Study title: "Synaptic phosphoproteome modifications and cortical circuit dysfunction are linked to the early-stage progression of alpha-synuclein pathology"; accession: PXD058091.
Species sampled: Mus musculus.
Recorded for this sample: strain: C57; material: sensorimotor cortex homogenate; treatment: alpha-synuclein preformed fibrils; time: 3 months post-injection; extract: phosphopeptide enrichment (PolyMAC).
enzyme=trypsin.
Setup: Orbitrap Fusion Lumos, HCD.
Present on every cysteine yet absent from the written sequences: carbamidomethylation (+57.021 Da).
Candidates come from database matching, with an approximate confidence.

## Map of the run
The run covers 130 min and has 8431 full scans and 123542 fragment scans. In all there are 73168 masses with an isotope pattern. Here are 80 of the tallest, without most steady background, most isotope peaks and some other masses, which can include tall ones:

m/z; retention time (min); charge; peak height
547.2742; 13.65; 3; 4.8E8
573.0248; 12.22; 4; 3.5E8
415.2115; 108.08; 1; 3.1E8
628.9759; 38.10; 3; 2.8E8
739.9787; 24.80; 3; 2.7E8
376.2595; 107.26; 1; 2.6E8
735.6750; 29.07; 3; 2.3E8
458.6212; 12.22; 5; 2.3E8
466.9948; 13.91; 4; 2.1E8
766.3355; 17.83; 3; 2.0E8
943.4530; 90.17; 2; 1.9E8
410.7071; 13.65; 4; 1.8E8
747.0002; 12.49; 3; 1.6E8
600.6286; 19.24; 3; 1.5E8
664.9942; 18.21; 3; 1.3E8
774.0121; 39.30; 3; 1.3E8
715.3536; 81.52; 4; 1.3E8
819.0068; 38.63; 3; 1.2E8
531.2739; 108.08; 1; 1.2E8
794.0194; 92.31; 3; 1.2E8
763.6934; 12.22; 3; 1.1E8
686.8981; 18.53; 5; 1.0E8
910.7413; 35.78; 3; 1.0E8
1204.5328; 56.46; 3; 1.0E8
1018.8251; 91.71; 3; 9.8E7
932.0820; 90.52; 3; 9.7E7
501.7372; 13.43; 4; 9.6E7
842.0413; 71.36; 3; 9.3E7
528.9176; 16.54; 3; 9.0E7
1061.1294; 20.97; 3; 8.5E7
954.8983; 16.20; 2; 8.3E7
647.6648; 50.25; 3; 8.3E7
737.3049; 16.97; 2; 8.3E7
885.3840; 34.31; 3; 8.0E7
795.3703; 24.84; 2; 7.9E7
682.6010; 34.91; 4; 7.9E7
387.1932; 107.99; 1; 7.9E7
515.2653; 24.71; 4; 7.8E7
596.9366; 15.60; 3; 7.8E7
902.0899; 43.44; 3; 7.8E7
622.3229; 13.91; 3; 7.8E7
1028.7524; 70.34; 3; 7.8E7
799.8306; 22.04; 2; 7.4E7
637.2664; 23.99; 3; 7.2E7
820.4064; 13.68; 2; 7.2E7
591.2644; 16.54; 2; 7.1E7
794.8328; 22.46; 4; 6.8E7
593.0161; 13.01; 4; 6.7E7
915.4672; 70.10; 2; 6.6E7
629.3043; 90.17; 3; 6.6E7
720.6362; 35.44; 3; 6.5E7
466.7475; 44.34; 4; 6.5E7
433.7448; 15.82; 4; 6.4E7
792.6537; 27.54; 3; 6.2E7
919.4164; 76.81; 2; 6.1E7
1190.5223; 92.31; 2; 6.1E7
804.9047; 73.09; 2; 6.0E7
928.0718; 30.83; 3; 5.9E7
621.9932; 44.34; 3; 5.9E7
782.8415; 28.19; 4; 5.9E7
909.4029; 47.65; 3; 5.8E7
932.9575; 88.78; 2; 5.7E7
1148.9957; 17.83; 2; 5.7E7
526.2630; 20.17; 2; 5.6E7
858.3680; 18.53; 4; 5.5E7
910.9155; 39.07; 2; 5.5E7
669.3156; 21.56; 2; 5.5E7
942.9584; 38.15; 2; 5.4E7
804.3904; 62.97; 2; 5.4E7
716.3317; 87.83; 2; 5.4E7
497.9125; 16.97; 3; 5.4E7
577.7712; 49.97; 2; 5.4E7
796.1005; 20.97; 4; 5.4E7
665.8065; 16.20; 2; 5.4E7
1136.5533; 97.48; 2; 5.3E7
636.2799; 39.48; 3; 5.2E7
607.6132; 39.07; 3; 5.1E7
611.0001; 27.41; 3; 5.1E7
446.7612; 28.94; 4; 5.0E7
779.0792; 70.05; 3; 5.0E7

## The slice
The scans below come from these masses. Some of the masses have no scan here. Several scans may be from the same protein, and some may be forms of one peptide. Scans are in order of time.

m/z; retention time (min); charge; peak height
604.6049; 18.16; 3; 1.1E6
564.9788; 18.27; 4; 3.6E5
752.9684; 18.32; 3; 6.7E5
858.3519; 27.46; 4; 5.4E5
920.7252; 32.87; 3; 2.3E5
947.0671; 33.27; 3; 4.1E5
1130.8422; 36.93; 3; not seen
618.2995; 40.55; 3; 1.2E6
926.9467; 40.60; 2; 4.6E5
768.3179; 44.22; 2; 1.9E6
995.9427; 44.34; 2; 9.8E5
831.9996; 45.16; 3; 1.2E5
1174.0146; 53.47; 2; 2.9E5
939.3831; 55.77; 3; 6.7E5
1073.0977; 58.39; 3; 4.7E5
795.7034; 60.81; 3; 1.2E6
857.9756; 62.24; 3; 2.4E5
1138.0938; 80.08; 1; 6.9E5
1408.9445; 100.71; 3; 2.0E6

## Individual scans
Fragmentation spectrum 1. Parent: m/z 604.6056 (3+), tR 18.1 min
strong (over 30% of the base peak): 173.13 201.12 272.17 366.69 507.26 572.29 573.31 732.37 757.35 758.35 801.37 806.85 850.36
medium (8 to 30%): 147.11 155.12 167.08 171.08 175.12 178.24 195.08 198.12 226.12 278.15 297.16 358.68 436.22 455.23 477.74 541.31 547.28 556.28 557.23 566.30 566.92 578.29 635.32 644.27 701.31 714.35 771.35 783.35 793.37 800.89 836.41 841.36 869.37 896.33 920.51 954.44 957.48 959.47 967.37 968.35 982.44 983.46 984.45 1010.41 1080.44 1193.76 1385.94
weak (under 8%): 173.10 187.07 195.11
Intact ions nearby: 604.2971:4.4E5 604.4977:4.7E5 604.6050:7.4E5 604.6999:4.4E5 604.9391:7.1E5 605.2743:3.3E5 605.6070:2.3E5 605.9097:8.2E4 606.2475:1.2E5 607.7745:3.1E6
Ranking:
1. LSSERDS[Phospho]PGAPQAGTMK 85%
2. LSS[Phospho]ERDSPGAPQAGTMK 10%
Localization is not certain.
Labelled peaks for the first candidate:
147.11,y1
278.15,y2
436.22,y4
507.26,y5
635.32,y6
732.37,y7
366.69,y7^2
957.48,y10
201.12,b2
1080.44,b10
714.35,y7-H2O
757.35,b7-H3PO4
644.27,b12-H2O^2
173.13,a2
226.12,int(PGA)
297.16,int(APQ)

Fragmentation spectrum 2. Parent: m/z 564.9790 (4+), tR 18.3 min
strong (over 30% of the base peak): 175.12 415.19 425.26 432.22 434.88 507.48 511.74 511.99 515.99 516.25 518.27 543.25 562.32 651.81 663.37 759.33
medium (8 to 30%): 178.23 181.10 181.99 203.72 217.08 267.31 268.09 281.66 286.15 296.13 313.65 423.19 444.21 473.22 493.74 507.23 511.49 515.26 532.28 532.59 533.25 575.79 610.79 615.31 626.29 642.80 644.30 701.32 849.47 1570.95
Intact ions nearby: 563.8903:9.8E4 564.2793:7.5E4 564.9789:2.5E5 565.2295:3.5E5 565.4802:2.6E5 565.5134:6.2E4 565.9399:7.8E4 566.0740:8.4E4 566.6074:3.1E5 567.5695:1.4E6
Ranking:
1. REEQTDT[Phospho]S[Phospho]DGESVTHHIR 95%
Labelled peaks:
175.12,y1
425.26,y3
562.32,y4
281.66,y4^2
663.37,y5
849.47,y7
518.27,y9^2
575.79,y10^2
286.15,b2
415.19,b3
543.25,b4
644.30,b5
759.33,b6
626.29,b5-H2O
313.65,b5-H2O^2
515.26,a4
217.08,int(TD)

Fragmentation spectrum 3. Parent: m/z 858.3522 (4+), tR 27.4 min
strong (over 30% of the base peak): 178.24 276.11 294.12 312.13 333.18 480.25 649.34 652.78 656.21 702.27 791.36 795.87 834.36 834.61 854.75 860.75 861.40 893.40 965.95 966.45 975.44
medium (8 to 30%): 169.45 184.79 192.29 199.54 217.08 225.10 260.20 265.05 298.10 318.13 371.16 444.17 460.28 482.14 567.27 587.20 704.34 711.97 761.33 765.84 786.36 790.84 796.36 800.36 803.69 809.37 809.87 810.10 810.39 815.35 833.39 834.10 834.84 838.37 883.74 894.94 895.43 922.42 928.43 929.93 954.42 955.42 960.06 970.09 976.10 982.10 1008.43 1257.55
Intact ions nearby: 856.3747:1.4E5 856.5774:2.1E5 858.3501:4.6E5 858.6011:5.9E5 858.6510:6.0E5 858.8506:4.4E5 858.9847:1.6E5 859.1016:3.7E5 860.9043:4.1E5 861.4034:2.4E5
Ranking:
1. SSHCDS[Phospho]PPRSQT[Phospho]PQDTNRAEIDSHSFGEK 60%
2. SSHCDS[Phospho]PPRS[Phospho]QTPQDTNRAEIDSHSFGEK 20%
3. another sequence or form 20%
Localization is not certain.
Labelled peaks for the first candidate:
333.18,y3
480.25,y4
567.27,y5
704.34,y6
791.36,y7
795.87,y14^2
965.95,y17^2
312.13,b3
587.20,b5
294.12,b3-H2O
656.21,b6-H3PO4
966.45,y17^2 iso1

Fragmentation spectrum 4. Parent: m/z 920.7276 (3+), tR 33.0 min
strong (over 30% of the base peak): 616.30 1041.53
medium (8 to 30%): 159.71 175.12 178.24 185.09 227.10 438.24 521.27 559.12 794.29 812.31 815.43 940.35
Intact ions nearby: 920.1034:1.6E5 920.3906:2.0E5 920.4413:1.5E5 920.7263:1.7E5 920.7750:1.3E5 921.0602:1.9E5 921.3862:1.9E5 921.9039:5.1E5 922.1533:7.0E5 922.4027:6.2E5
Ranking:
1. SPLKESCDS[Phospho]S[Phospho]PGLAEPEAKPQESR isolated at M+1 20%
2. SPLKES[Phospho]CDSS[Phospho]PGLAEPEAKPQESR isolated at M+1 20%
3. S[Phospho]PLKESCDSS[Phospho]PGLAEPEAKPQESR isolated at M+1 5%
4. SPLKES[Phospho]CDS[Phospho]SPGLAEPEAKPQESR isolated at M+1 5%
5. another sequence or form 50%
Localization is not certain.
Labelled peaks for the first candidate:
175.12,y1
616.30,y5
815.43,y7
1041.53,y9
521.27,y9^2
185.09,b2
227.10,int(EP)

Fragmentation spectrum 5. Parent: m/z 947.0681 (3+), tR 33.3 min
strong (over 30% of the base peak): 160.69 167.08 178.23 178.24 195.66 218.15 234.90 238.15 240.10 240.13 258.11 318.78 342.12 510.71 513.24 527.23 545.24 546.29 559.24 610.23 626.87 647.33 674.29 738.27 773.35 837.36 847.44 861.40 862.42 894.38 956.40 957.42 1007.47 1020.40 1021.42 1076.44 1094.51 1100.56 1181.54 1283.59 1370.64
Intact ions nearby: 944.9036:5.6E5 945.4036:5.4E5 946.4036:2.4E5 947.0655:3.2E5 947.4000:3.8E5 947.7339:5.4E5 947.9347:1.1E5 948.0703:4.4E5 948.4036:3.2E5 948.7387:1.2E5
Ranking:
1. GM[Oxidation]HMHQVGGS[Phospho]PPASSTSSCSLTNDVAK 85%
2. GMHM[Oxidation]HQVGGS[Phospho]PPASSTSSCSLTNDVAK 10%
Localization is not certain.
Labelled peaks for the first candidate:
218.15,y2
546.29,y5
647.33,y6
847.44,y8
1007.47,y9
1094.51,y10
1181.54,y11
861.40,y17^2
342.12,b3
610.23,b5
738.27,b6
837.36,b7
894.38,b8
773.35,b7-CH4SO
1020.40,b10-H3PO4
510.71,b10-H3PO4^2
559.24,b11-H3PO4^2

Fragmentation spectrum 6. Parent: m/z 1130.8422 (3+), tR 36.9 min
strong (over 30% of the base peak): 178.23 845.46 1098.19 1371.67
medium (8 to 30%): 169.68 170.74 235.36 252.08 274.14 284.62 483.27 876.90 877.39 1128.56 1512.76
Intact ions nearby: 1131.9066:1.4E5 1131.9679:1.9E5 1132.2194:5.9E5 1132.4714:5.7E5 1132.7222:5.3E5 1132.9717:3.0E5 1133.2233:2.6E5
Ranking:
1. ASAPRPPPAPADGADPAPVEESEARPDGEGS[Phospho]PSK isolated at M+1 40%
2. ASAPRPPPAPADGADPAPVEESEARPDGEGSPS[Phospho]K isolated at M+1 15%
3. ASAPRPPPAPADGADPAPVEES[Phospho]EARPDGEGSPSK isolated at M+1 5%
4. another sequence or form 40%
Localization is not certain.
Labelled peaks for the first candidate:
483.27,b5
845.46,b9
1128.56,b12
1371.67,b15
876.90,y17-H3PO4^2

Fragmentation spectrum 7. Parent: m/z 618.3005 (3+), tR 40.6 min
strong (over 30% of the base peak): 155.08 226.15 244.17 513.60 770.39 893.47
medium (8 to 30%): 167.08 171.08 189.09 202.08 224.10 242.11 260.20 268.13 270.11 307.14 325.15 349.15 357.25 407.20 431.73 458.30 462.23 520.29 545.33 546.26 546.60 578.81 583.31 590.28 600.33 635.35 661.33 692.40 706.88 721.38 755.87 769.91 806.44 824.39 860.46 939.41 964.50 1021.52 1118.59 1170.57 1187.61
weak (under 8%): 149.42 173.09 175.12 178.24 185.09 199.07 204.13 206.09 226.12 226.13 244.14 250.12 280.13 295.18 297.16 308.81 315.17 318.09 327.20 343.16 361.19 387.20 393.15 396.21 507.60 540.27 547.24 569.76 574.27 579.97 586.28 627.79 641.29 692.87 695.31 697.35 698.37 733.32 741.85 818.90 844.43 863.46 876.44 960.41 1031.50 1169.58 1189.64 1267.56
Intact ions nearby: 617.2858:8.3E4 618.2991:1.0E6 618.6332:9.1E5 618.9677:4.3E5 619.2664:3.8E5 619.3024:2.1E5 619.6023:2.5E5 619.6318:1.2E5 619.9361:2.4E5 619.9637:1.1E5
Ranking:
1. GPSTPKS[Phospho]PGASNFSTLPK 99%
Labelled peaks:
244.17,y2
357.25,y3
458.30,y4
545.33,y5
692.40,y6
806.44,y7
893.47,y8
964.50,y9
1021.52,y10
1118.59,y11
755.87,y14^2
155.08,b2
242.11,b3
343.16,b4
960.41,b10
226.15,y2-H2O
876.44,y8-NH3
1187.61,y12-H3PO4
1267.56,y12-H2O
706.88,y14-H3PO4^2
224.10,b3-H2O
325.15,b4-H2O
396.21,b9-H3PO4^2
431.73,b10-H3PO4^2
315.17,a4
226.12,int(PGA)
327.20,int(TPK)
349.15,int(SNF)
393.15,int(PKS[Phospho])

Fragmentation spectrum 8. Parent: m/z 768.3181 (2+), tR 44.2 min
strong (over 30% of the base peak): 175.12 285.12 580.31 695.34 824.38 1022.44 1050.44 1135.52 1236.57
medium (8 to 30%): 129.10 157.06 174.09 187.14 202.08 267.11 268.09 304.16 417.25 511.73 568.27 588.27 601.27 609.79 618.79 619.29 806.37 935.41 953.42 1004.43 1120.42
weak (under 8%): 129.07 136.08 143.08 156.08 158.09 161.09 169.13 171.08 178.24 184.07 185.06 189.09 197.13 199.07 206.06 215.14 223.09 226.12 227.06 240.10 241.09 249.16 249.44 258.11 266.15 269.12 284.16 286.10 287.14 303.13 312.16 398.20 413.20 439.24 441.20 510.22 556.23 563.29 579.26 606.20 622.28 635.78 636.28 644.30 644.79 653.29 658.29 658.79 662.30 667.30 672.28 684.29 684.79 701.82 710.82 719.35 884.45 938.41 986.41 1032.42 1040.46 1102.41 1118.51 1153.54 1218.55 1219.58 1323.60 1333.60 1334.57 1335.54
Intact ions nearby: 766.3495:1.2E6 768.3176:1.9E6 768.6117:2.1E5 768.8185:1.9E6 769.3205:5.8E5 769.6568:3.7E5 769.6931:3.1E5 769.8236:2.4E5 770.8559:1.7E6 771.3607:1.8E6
Ranking:
1. NSTLS[Phospho]EEDYIER 99%
Labelled peaks:
175.12,y1
304.16,y2
417.25,y3
580.31,y4
695.34,y5
824.38,y6
953.42,y7
1120.42,y8
202.08,b2
303.13,b3
158.09,y1-NH3
287.14,y2-NH3
563.29,y4-NH3
806.37,y6-H2O
935.41,y7-H2O
1022.44,y8-H3PO4
1102.41,y8-H2O
511.73,y8-H3PO4^2
1135.52,y9-H3PO4
568.27,y9-H3PO4^2
1236.57,y10-H3PO4
618.79,y10-H3PO4^2
1323.60,y11-H3PO4
662.30,y11-H3PO4^2
184.07,b2-H2O
185.06,b2-NH3
285.12,b3-H2O
286.10,b3-NH3
398.20,b4-H2O
174.09,a2
161.09,int(ST-CO)
171.08,int(ST-H2O)
187.14,int(TL-CO)
189.09,int(ST)
197.13,int(TL-H2O)
215.14,int(TL)
136.08,Y immonium
619.29,y10-H3PO4^2 iso1

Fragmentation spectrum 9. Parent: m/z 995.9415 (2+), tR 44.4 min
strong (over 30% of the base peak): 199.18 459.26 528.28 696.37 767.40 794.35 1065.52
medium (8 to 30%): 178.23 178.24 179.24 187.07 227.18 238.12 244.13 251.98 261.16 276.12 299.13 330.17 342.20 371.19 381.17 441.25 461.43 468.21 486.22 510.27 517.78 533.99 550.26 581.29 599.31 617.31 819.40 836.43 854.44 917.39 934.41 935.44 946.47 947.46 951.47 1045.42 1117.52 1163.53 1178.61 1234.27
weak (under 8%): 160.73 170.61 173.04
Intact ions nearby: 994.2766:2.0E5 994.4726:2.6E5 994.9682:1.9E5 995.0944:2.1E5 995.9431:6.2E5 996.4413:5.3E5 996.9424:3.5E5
Ranking:
1. ILDTSSLT[Phospho]QSAPAS[Phospho]PTNK 85%
2. ILDTSSLTQS[Phospho]APAS[Phospho]PTNK 5%
Localization is not certain.
Labelled peaks for the first candidate:
261.16,y2
459.26,y4
794.35,y7
227.18,b2
342.20,b3
617.31,b6
244.13,y2-NH3
441.25,y4-H2O
528.28,y5-H3PO4
696.37,y7-H3PO4
767.40,y8-H3PO4
854.44,y9-H3PO4
934.41,y9-H2O
1163.53,y11-H3PO4
599.31,b6-H2O
199.18,a2
276.12,int(TSS)
330.17,int(LDT)

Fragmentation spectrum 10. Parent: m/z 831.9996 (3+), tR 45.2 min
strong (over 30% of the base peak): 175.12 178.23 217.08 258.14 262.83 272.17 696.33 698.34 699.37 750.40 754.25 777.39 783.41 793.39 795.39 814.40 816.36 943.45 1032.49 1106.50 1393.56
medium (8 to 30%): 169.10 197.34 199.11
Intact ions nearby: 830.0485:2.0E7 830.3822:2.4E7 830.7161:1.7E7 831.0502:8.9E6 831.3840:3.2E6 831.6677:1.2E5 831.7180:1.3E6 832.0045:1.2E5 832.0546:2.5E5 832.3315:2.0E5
Ranking:
1. GRSSES[Phospho]SCGLDGDYEDAELNPR 25%
2. GRSS[Phospho]ESSCGLDGDYEDAELNPR 20%
3. GRSSESS[Phospho]CGLDGDYEDAELNPR 20%
4. GRS[Phospho]SESSCGLDGDYEDAELNPR 20%
Localization is not certain.
Labelled peaks for the first candidate:
175.12,y1
272.17,y2
699.37,y6
814.40,y7
943.45,y8
1106.50,y9
1393.56,y12
754.25,b7-NH3
217.08,int(SE)

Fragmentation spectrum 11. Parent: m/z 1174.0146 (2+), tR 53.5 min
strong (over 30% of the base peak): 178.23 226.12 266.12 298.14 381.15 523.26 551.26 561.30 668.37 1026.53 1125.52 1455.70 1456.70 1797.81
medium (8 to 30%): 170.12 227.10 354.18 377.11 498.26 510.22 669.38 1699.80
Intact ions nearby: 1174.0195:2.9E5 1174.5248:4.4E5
Ranking:
1. HQDGLPYIDDS[Phospho]PSSSPHLSSK 70%
2. HQDGLPY[Phospho]IDDSPSSSPHLSSK 15%
3. another sequence or form 15%
Localization is not certain.
Labelled peaks for the first candidate:
668.37,y6
1026.53,y10
266.12,b2
381.15,b3
551.26,b5
523.26,a5

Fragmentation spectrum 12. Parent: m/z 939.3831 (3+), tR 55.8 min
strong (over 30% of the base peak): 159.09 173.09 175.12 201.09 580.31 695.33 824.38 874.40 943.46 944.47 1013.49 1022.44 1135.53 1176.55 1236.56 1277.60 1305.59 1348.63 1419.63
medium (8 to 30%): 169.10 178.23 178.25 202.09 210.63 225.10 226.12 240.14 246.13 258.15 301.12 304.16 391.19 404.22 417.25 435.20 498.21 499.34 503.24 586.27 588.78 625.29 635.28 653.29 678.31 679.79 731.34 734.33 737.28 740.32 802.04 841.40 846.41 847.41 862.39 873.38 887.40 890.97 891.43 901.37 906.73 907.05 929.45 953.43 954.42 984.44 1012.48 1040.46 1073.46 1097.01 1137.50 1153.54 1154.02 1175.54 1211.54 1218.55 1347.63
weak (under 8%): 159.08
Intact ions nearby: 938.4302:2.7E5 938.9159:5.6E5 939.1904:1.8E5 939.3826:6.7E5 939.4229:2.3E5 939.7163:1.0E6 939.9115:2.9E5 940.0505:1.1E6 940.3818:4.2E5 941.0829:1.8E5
Relative to scan 8, this peptide measures about 1280.51 Da heavier. Shared peaks include that scan's y1, y2, y3, y4, y5, y6 and y7.
Ranking:
1. AEIDSHSFGEKNS[Phospho]TLS[Phospho]EEDYIER 50%
2. AEIDSHSFGEKNS[Phospho]T[Phospho]LSEEDYIER 30%
3. AEIDSHSFGEKNST[Phospho]LS[Phospho]EEDYIER 15%
Localization is not certain.
Labelled peaks for the first candidate:
175.12,y1
304.16,y2
417.25,y3
580.31,y4
695.33,y5
824.38,y6
953.43,y7
201.09,b2
653.29,b6
740.32,b7
887.40,b8
1073.46,b10
678.31,y5-NH3
1022.44,y8-H3PO4
1135.53,y9-H3PO4
1236.56,y10-H3PO4
498.21,b5-H2O
635.28,b6-H2O
435.20,b8-H2O^2
173.09,a2
625.29,a6
906.73,precursor-H3PO4^3

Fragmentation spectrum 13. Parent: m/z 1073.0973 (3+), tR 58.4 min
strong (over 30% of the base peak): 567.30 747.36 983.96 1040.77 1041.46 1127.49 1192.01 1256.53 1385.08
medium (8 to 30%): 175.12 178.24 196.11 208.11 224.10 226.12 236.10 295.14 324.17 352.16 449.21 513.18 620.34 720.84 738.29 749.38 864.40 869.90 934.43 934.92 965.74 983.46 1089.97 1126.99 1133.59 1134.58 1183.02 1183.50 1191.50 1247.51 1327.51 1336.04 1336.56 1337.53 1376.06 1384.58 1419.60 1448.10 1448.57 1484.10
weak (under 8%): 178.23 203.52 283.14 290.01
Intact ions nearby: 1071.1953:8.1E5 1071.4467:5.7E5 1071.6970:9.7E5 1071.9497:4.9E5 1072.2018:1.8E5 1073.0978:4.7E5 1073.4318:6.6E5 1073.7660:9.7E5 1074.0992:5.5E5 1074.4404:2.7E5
Ranking:
1. GPAGS[Phospho]PCEEGDDVEEDGTSDLRDEASSVTR 90%
Labelled peaks:
175.12,y1
620.34,y6
749.38,y7
864.40,y8
1133.59,y10
567.30,y10^2
747.36,y14^2
983.46,y18^2
1126.99,y21^2
1191.50,y22^2
1336.04,y24^2
1384.58,y25^2
226.12,b3
283.14,b4
1089.97,y20-NH3^2
1183.02,y22-NH3^2
1247.51,y23-NH3^2
1327.51,y24-NH3^2
1376.06,y25-NH3^2
208.11,b3-H2O
352.16,b5-H3PO4
449.21,b6-H3PO4
738.29,b8-H3PO4
983.96,y18^2 iso1
1127.49,y21^2 iso1

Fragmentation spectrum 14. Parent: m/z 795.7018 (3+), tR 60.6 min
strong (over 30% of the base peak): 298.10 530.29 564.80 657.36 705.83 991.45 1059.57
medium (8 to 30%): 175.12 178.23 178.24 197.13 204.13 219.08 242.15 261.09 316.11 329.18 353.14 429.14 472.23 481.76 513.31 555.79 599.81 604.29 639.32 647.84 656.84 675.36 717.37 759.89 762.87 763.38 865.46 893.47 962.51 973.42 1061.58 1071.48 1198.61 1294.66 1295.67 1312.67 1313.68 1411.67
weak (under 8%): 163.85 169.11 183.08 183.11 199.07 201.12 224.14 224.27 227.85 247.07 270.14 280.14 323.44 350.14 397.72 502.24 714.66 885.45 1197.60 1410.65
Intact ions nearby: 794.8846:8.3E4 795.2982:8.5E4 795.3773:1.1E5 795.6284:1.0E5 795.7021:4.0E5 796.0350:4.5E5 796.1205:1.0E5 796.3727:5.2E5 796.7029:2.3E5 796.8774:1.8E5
Ranking:
1. EADMSSIQIPSS[Phospho]PPAHGSPQLR 80%
2. EADMSSIQIPS[Phospho]SPPAHGSPQLR 10%
Localization is not certain.
Labelled peaks for the first candidate:
175.12,y1
513.31,y4
329.18,y6^2
397.72,y7^2
865.46,y8
962.51,y9
481.76,y9^2
1059.57,y10
530.29,y10^2
1410.65,y13
705.83,y13^2
316.11,b3
564.80,y11-H3PO4^2
1312.67,y13-H3PO4
656.84,y13-H3PO4^2
183.08,b2-H2O
298.10,b3-H2O
429.14,b4-H2O
183.11,int(SI-H2O)
201.12,int(SI)
219.08,int(MS)
242.15,int(IQ)
247.07,int(DM)
1313.68,y13-H3PO4 iso1

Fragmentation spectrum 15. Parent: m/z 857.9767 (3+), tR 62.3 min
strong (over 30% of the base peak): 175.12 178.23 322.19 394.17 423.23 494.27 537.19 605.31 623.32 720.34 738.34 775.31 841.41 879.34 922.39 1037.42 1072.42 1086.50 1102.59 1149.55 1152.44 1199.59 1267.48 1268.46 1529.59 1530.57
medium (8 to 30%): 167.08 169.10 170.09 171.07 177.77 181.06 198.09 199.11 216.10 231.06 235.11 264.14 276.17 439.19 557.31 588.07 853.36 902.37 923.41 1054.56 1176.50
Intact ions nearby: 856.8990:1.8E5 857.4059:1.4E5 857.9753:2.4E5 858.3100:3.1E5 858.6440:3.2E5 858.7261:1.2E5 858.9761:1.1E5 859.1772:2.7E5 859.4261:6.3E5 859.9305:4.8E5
Ranking:
1. QSTS[Phospho]ADFKDFDDDS[Phospho]DDEATFR 55%
2. QST[Phospho]SADFKDFDDDS[Phospho]DDEATFR 30%
3. QS[Phospho]TSADFKDFDDDS[Phospho]DDEATFR 10%
Localization is not certain.
Labelled peaks for the first candidate:
175.12,y1
322.19,y2
423.23,y3
494.27,y4
623.32,y5
738.34,y6
853.36,y7
216.10,b2
605.31,y5-H2O
922.39,y8-H3PO4
1037.42,y9-H3PO4
1152.44,y10-H3PO4
1267.48,y11-H3PO4
198.09,b2-H2O
231.06,int(DD)
276.17,int(FK)

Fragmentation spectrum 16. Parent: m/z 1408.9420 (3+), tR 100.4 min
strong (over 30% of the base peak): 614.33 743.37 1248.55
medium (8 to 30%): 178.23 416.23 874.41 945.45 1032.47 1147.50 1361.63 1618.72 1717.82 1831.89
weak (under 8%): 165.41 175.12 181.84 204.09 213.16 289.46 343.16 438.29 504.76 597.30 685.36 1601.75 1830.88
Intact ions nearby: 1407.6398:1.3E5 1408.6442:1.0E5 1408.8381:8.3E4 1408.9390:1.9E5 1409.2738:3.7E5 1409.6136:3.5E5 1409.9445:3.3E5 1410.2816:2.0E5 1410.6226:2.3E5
Ranking:
1. DVAGAS[Phospho]WGNVSGEEEEEEDGPAVLVEQLTDSAMEPTGPSR 55%
2. DVAGASWGNVS[Phospho]GEEEEEEDGPAVLVEQLTDSAMEPTGPSR 35%
Localization is not certain.
Labelled peaks for the first candidate:
175.12,y1
416.23,y4
614.33,y6
743.37,y7
874.41,y8
945.45,y9
1032.47,y10
1147.50,y11
1248.55,y12
1361.63,y13
1618.72,y15
1717.82,y16
1830.88,y17
343.16,b4
597.30,y6-NH3
213.16,int(VL)
1831.89,y17 iso1

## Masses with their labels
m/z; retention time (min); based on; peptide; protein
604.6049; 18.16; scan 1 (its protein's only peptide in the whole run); LSSERDS[Phospho]PGAPQAGTMK (site uncertain); Erich5 (rests on one peptide)
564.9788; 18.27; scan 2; REEQTDT[Phospho]S[Phospho]DGESVTHHIR; Gnl1
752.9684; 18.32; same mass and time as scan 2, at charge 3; REEQTDT[Phospho]S[Phospho]DGESVTHHIR; Gnl1
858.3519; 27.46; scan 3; SSHCDS[Phospho]PPRSQT[Phospho]PQDTNRAEIDSHSFGEK (site uncertain); Bnip3
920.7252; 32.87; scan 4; SPLKESCDS[Phospho]S[Phospho]PGLAEPEAKPQESR isolated at M+1 (only a guess); Tacc1, if the peptide is right
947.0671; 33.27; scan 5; GM[Oxidation]HMHQVGGS[Phospho]PPASSTSSCSLTNDVAK (site uncertain); Rptor
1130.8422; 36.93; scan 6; ASAPRPPPAPADGADPAPVEESEARPDGEGS[Phospho]PSK isolated at M+1 (only a guess); Bcr, if the peptide is right
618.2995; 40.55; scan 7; GPSTPKS[Phospho]PGASNFSTLPK; Usp15
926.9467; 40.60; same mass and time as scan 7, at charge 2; GPSTPKS[Phospho]PGASNFSTLPK; Usp15
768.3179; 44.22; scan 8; NSTLS[Phospho]EEDYIER; Bnip3
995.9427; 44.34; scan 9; ILDTSSLT[Phospho]QSAPAS[Phospho]PTNK (site uncertain); Rptor
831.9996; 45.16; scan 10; GRSSES[Phospho]SCGLDGDYEDAELNPR (site uncertain); Bcr
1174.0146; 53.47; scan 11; HQDGLPYIDDS[Phospho]PSSSPHLSSK (site uncertain); Bcr
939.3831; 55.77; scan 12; AEIDSHSFGEKNS[Phospho]TLS[Phospho]EEDYIER (site uncertain); Bnip3
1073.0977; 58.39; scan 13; GPAGS[Phospho]PCEEGDDVEEDGTSDLRDEASSVTR; Zc3h18
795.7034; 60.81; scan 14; EADMSSIQIPSS[Phospho]PPAHGSPQLR (site uncertain); Ppp6r1
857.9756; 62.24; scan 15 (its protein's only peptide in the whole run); QSTS[Phospho]ADFKDFDDDS[Phospho]DDEATFR (site uncertain); Pabpc1l2a (rests on one peptide)
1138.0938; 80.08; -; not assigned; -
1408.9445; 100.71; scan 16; DVAGAS[Phospho]WGNVSGEEEEEEDGPAVLVEQLTDSAMEPTGPSR (site uncertain); Gnl1

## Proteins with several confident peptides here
- Scans 2 and 16: 2 peptides of Guanine nucleotide-binding protein-like 1 (Gnl1, P36916). These scans cover residues 44-61 and 314-353 of its 607 residues.
- Scans 3, 8 and 12: 3 peptides of BCL2/adenovirus E1B 19 kDa protein-interacting protein 3 (Bnip3, O55003). These scans cover residues 55-95 of its 187 residues.
- Scans 5 and 9: 2 peptides of Regulatory-associated protein of mTOR (Rptor, Q8K4Q0). These scans cover residues 850-894 of its 1335 residues.
- Scans 10 and 11: 2 peptides of Breakpoint cluster region protein (Bcr, Q6PAJ1). These scans cover residues 234-255 and 451-471 of its 1270 residues. Scan 6 may belong here too.